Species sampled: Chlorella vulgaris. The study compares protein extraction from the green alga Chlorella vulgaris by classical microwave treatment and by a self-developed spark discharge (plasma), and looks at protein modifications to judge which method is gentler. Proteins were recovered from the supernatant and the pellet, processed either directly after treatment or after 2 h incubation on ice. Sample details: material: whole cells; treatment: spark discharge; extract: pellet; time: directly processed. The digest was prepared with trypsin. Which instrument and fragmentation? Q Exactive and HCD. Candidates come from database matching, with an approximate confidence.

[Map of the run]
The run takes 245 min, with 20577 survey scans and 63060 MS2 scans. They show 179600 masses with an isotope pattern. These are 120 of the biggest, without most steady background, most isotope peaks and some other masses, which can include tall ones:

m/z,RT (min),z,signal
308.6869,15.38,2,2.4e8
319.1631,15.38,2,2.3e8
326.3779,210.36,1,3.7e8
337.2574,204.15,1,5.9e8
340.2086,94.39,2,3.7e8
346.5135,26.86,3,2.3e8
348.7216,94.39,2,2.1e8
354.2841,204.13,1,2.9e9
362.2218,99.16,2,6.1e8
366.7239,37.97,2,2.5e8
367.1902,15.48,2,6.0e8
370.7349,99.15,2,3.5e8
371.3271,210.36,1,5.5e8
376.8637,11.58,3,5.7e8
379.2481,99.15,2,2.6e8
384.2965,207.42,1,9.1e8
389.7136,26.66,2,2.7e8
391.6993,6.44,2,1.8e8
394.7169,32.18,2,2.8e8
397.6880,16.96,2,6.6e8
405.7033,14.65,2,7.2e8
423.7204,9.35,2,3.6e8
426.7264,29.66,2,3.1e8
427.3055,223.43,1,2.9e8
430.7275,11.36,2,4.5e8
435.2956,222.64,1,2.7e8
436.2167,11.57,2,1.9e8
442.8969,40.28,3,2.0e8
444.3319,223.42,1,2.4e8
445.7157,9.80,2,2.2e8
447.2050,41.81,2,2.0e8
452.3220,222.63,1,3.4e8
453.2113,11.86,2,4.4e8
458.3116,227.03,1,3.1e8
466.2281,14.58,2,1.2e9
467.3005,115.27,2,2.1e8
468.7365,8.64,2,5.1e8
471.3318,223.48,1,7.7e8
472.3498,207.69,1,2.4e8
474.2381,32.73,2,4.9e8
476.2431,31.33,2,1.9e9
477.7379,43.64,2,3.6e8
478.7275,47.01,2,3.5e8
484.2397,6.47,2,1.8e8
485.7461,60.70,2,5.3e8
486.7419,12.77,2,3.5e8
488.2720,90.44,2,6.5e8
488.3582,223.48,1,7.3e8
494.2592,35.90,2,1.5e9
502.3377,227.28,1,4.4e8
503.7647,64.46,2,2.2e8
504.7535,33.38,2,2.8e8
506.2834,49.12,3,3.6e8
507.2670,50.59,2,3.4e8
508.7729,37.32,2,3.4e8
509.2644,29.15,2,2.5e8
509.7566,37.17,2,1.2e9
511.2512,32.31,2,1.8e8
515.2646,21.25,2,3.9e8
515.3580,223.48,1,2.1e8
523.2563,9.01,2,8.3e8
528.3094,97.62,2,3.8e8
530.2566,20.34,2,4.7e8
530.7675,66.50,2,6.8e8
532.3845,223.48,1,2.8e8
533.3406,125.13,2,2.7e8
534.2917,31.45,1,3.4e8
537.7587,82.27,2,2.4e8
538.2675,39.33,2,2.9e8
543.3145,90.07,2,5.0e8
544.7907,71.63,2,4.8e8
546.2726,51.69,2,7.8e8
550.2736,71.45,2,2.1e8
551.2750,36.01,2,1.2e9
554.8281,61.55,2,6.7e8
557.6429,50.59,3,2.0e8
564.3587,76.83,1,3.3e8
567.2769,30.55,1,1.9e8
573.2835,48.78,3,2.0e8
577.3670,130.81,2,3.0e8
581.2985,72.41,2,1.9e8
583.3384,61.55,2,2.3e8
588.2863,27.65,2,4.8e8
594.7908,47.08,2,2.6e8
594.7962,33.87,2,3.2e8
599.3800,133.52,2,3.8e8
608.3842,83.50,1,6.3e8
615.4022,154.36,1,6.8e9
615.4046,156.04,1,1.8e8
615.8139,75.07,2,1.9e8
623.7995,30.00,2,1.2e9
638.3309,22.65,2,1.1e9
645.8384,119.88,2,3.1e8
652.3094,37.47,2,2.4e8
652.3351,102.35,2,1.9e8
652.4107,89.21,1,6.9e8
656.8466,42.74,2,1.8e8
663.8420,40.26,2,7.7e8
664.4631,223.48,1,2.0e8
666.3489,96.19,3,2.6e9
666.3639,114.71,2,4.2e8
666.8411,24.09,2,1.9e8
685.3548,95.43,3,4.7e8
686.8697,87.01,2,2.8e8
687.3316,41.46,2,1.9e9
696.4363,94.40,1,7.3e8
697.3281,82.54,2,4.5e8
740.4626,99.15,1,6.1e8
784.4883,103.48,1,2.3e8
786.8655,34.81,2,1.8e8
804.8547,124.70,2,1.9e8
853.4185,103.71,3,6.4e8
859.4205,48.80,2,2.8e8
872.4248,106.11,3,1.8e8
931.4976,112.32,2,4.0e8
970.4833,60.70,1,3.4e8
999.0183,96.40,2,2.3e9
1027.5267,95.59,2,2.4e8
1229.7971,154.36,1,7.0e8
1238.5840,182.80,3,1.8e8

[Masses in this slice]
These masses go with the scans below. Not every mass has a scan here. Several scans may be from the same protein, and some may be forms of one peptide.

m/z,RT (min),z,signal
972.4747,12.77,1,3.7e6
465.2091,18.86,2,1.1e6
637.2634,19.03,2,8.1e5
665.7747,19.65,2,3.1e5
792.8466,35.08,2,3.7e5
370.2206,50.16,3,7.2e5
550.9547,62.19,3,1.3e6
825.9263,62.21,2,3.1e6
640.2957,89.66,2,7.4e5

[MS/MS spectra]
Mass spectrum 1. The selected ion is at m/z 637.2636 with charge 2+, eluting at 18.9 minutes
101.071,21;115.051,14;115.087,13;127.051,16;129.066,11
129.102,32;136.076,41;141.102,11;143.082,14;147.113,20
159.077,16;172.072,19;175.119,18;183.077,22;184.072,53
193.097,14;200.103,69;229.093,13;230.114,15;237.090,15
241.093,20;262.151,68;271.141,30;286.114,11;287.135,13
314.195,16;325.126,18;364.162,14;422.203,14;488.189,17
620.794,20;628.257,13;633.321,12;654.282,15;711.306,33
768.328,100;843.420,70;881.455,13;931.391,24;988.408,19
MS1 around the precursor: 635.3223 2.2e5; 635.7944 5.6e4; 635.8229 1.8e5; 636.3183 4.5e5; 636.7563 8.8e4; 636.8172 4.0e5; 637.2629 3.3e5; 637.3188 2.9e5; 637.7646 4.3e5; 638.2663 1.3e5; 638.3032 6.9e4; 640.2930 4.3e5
Fragment matches: 175.119 y1 | 262.151 y2 | 654.282 y6 | 711.306 y7 | 768.328 y8 | 931.391 y9 | 988.408 y10 | 115.051 b2 | 172.072 b3 | 229.093 b4 | 286.114 b5 | 325.126 b6-H2O | 488.189 b7-H2O | 628.257 p-H2O(2+) | 136.076 imm(Y)
Suggested sequence: GGGGGGYGGGGYDSR [0.99]
From: a variant or close relative of RRM domain-containing protein (D9Q98_008622, A0A9D4TIB0)

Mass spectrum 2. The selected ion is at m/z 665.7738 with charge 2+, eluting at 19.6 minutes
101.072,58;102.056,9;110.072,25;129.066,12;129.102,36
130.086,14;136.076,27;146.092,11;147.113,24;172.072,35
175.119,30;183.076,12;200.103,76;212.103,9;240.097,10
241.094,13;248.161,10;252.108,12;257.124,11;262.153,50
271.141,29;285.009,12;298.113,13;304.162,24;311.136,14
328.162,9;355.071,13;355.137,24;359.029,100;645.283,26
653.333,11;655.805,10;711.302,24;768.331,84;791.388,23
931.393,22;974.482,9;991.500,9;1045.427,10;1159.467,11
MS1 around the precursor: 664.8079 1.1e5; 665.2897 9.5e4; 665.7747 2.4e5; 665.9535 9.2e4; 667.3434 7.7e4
Relative to scan 1, the neutral mass is about 57.02 Da heavier. The peaks in common include that scan's y1, y2, y7, y8 and y9. Shifted by that mass: that scan's b2 to 172.072, y10 to 1045.427 (y11 here).
Fragment matches: 175.119 y1 | 262.153 y2 | 711.302 y7 | 768.331 y8 | 931.393 y9 | 1045.427 y11 | 1159.467 y13 | 172.072 b2 | 136.076 imm(Y)
Suggested sequence: (cam)-GGGGGGYGGGGYDSR [0.60]
From: a variant or close relative of RRM domain-containing protein (D9Q98_008622, A0A9D4TIB0), if the peptide is right

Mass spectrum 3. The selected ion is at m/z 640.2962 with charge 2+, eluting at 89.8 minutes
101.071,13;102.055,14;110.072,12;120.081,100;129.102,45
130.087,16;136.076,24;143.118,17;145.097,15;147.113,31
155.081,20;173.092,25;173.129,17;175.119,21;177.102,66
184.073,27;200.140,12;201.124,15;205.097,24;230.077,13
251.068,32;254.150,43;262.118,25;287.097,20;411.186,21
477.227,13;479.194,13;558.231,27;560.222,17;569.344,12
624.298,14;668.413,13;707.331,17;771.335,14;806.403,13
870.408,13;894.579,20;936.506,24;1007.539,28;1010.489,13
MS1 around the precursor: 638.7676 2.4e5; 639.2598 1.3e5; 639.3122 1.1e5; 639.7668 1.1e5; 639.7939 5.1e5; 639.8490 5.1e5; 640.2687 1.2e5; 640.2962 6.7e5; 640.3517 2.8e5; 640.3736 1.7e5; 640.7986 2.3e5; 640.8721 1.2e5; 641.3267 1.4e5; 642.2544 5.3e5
Fragment matches: 147.113 y1 | 477.227 y4 | 624.298 y5 | 771.335 y6 | 870.408 y7 | 205.097 b2 | 262.118 b3 | 129.102 y1-H2O | 130.087 y1-NH3 | 707.331 y6-CH4SO | 806.403 y7-CH4SO | 1010.489 y9-CH4SO | 177.102 a2 | 102.055 imm(E) | 120.081 imm(F)
Suggested sequence: GFGFVM(ox)FSNEK isolated at M+1 [0.99]
From: RRM domain-containing protein (D9Q98_008622, A0A9D4TIB0)

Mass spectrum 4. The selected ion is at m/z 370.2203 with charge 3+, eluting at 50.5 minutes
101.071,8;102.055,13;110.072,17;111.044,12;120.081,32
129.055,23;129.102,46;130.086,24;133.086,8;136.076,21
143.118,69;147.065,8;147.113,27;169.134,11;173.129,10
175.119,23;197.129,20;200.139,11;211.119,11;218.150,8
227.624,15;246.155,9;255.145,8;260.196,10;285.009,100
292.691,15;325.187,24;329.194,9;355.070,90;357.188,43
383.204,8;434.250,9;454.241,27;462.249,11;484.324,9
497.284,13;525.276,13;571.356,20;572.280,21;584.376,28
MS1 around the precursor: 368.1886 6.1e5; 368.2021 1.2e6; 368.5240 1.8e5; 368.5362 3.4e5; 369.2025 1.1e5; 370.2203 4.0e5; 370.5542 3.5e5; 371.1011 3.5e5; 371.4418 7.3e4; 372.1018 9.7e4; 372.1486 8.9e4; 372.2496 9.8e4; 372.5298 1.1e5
Fragment matches: 147.113 y1 | 260.196 y2 | 584.376 y5 | 292.691 y5(2+) | 357.188 b3 | 454.241 b4 | 227.624 b4(2+) | 525.276 b5 | 129.102 y1-H2O | 130.086 y1-NH3 | 211.119 b2-NH3 | 329.194 a3 | 497.284 a5 | 325.187 int PVQ | 383.204 int REP | 101.071 imm(Q) | 102.055 imm(E)
Suggested sequence: AREPAPVQLK [0.99]
From: RRM domain-containing protein (D9Q98_008622, A0A9D4TIB0)

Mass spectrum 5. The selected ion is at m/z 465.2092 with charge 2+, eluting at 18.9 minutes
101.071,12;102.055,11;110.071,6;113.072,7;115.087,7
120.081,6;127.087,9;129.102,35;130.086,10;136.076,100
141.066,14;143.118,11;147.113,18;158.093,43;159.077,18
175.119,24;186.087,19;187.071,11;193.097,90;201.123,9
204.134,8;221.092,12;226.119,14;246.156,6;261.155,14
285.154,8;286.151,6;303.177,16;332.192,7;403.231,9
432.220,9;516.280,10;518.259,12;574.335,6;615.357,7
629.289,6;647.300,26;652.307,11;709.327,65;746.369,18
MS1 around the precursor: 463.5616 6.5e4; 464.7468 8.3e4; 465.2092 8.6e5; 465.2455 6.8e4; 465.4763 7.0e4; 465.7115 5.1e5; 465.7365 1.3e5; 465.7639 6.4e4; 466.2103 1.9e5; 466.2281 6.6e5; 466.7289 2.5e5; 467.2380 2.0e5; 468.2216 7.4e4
Fragment matches: 175.119 y1 | 303.177 y2 | 432.220 y3 | 652.307 y5 | 709.327 y6 | 221.092 b2 | 158.093 y1-NH3 | 286.151 y2-NH3 | 193.097 a2 | 101.071 imm(Q) | 102.055 imm(E) | 136.076 imm(Y)
Suggested sequence: GYGGYEQR [0.98]
From: RRM domain-containing protein (D9Q98_008622, A0A9D4TIB0)

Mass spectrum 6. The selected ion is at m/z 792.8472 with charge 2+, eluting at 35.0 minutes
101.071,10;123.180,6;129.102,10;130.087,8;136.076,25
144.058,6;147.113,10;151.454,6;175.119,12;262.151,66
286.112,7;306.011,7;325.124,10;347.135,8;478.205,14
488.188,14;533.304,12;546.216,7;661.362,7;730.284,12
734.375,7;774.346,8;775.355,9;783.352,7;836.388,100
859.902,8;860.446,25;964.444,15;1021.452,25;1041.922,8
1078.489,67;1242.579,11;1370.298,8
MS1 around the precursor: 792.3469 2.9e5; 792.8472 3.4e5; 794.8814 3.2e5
Fragment matches: 175.119 y1 | 262.151 y2 | 836.388 y8 | 964.444 y10 | 1078.489 y12 | 286.112 b5 | 325.124 b6-H2O | 488.188 b7-H2O | 730.284 b11-H2O | 136.076 imm(Y)
Suggested sequence: GGGGGGYGGGAPAAGYDSR isolated at M+1 [0.90]
From: RRM domain-containing protein (D9Q98_008622, A0A9D4TIB0)

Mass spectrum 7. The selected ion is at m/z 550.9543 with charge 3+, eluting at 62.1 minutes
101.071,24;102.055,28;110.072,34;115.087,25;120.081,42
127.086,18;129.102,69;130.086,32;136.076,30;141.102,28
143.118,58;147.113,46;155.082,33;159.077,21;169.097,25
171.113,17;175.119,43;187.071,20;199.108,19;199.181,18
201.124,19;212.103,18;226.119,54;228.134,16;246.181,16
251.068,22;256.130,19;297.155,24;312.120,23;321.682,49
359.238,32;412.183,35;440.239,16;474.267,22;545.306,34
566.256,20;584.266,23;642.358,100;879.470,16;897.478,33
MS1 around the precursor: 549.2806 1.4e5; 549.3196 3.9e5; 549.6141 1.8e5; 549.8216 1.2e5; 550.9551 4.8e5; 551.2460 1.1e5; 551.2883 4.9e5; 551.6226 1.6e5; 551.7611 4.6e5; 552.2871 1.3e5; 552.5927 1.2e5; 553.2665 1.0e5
Fragment matches: 175.119 y1 | 359.238 y3 | 474.267 y4 | 545.306 y5 | 642.358 y6 | 321.682 y6(2+) | 897.478 y9 | 171.113 b2 | 879.470 y9-H2O | 440.239 y9-H2O(2+) | 143.118 a2 | 226.119 int APG | 256.130 int PGT | 297.155 int PQA | 412.183 int PQAD | 584.266 int PQADTA | 101.071 imm(Q)
Suggested sequence: AVPQADTAPGTPADALR [0.90]
From: RRM domain-containing protein (D9Q98_008622, A0A9D4TIB0)

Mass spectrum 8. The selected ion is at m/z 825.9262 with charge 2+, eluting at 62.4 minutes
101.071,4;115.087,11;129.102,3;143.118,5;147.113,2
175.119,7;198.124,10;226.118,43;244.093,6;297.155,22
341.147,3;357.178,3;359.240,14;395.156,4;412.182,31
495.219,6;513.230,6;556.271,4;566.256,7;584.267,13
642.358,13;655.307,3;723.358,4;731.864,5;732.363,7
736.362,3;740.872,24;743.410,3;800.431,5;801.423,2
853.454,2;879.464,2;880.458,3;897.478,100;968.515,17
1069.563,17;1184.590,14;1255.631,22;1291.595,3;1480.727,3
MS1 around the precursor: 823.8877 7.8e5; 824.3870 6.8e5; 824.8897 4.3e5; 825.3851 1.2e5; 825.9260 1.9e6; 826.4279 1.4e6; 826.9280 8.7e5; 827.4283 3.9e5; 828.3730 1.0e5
The same neutral mass as scan 7, in a different charge state and at about the same time. Shared peaks include that scan's y1, y3, y6 and y9.
Fragment matches: 175.119 y1 | 359.240 y3 | 642.358 y6 | 743.410 y7 | 800.431 y8 | 897.478 y9 | 968.515 y10 | 1069.563 y11 | 1184.590 y12 | 1255.631 y13 | 1480.727 y15 | 740.872 y15(2+) | 879.464 y9-H2O | 880.458 y9-NH3 | 731.864 y15-H2O(2+) | 732.363 y15-NH3(2+) | 736.362 b8-H2O | 143.118 a2 | 198.124 int PQ-CO | 226.118 int PQ | 297.155 int PQA | 412.182 int PQAD | 513.230 int PQADT | 584.267 int PQADTA | 101.071 imm(Q)
Suggested sequence: AVPQADTAPGTPADALR [0.99]
From: RRM domain-containing protein (D9Q98_008622, A0A9D4TIB0)

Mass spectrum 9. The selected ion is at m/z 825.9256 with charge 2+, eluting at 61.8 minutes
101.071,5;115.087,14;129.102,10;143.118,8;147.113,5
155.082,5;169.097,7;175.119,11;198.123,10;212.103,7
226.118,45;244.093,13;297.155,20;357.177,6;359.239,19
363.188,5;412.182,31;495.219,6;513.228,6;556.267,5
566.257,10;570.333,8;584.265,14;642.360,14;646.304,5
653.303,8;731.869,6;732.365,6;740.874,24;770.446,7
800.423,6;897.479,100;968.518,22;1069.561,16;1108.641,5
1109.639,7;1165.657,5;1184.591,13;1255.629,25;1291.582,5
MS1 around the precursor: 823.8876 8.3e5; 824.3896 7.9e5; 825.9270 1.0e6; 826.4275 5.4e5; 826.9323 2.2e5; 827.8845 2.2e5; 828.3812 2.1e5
Same precursor as scan 8. The peaks in common include that scan's y6, y8, y9, y10, y11, y12, y13 and y15(2+).
Fragment matches: 175.119 y1 | 359.239 y3 | 642.360 y6 | 800.423 y8 | 897.479 y9 | 968.518 y10 | 1069.561 y11 | 1184.591 y12 | 1255.629 y13 | 740.874 y15(2+) | 731.869 y15-H2O(2+) | 732.365 y15-NH3(2+) | 143.118 a2 | 155.082 int PG | 169.097 int AP | 198.123 int PQ-CO | 226.118 int PQ | 297.155 int PQA | 412.182 int PQAD | 513.228 int PQADT | 584.265 int PQADTA | 101.071 imm(Q)
Suggested sequence: AVPQADTAPGTPADALR [0.99]
From: RRM domain-containing protein (D9Q98_008622, A0A9D4TIB0)

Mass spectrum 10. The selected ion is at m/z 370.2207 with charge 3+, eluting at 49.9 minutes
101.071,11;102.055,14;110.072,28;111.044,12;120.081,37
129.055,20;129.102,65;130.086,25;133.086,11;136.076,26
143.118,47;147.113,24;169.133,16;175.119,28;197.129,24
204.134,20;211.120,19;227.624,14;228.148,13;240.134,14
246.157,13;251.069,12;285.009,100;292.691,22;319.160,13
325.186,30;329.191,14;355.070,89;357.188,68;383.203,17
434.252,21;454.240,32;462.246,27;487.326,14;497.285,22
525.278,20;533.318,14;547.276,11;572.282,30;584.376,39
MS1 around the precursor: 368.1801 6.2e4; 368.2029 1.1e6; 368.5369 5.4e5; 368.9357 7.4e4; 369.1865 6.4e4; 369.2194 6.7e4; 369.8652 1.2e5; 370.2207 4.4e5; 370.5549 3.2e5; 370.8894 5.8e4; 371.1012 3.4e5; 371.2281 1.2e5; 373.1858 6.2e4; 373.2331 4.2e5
Same precursor as scan 4. Recurring here: scan 4's b3, b4, b4(2+), b5, y1, y5 and y5(2+).
Fragment matches: 147.113 y1 | 487.326 y4 | 584.376 y5 | 292.691 y5(2+) | 228.148 b2 | 357.188 b3 | 454.240 b4 | 227.624 b4(2+) | 525.278 b5 | 129.102 y1-H2O | 130.086 y1-NH3 | 211.120 b2-NH3 | 329.191 a3 | 497.285 a5 | 325.186 int PVQ | 383.203 int REP | 101.071 imm(Q) | 102.055 imm(E)
Suggested sequence: AREPAPVQLK [0.99]
From: RRM domain-containing protein (D9Q98_008622, A0A9D4TIB0)

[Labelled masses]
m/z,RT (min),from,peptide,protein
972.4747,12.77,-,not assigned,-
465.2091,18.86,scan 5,GYGGYEQR,RRM domain-containing protein (A0A9D4TIB0)
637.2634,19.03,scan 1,GGGGGGYGGGGYDSR,a variant or close relative of RRM domain-containing protein (A0A9D4TIB0)
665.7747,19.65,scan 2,(cam)-GGGGGGYGGGGYDSR (uncertain),"a variant or close relative of RRM domain-containing protein (A0A9D4TIB0), if the peptide is right"
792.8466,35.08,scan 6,GGGGGGYGGGAPAAGYDSR isolated at M+1,RRM domain-containing protein (A0A9D4TIB0)
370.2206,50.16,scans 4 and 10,AREPAPVQLK,RRM domain-containing protein (A0A9D4TIB0)
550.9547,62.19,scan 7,AVPQADTAPGTPADALR,RRM domain-containing protein (A0A9D4TIB0)
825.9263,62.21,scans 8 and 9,AVPQADTAPGTPADALR,RRM domain-containing protein (A0A9D4TIB0)
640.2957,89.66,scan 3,GFGFVM(ox)FSNEK isolated at M+1,RRM domain-containing protein (A0A9D4TIB0)

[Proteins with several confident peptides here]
- Scans 1, 3, 4, 5, 6, 7, 8, 9 and 10: 6 peptides of RRM domain-containing protein (D9Q98_008622, A0A9D4TIB0) or of its close relatives. Scan 2 may belong here too.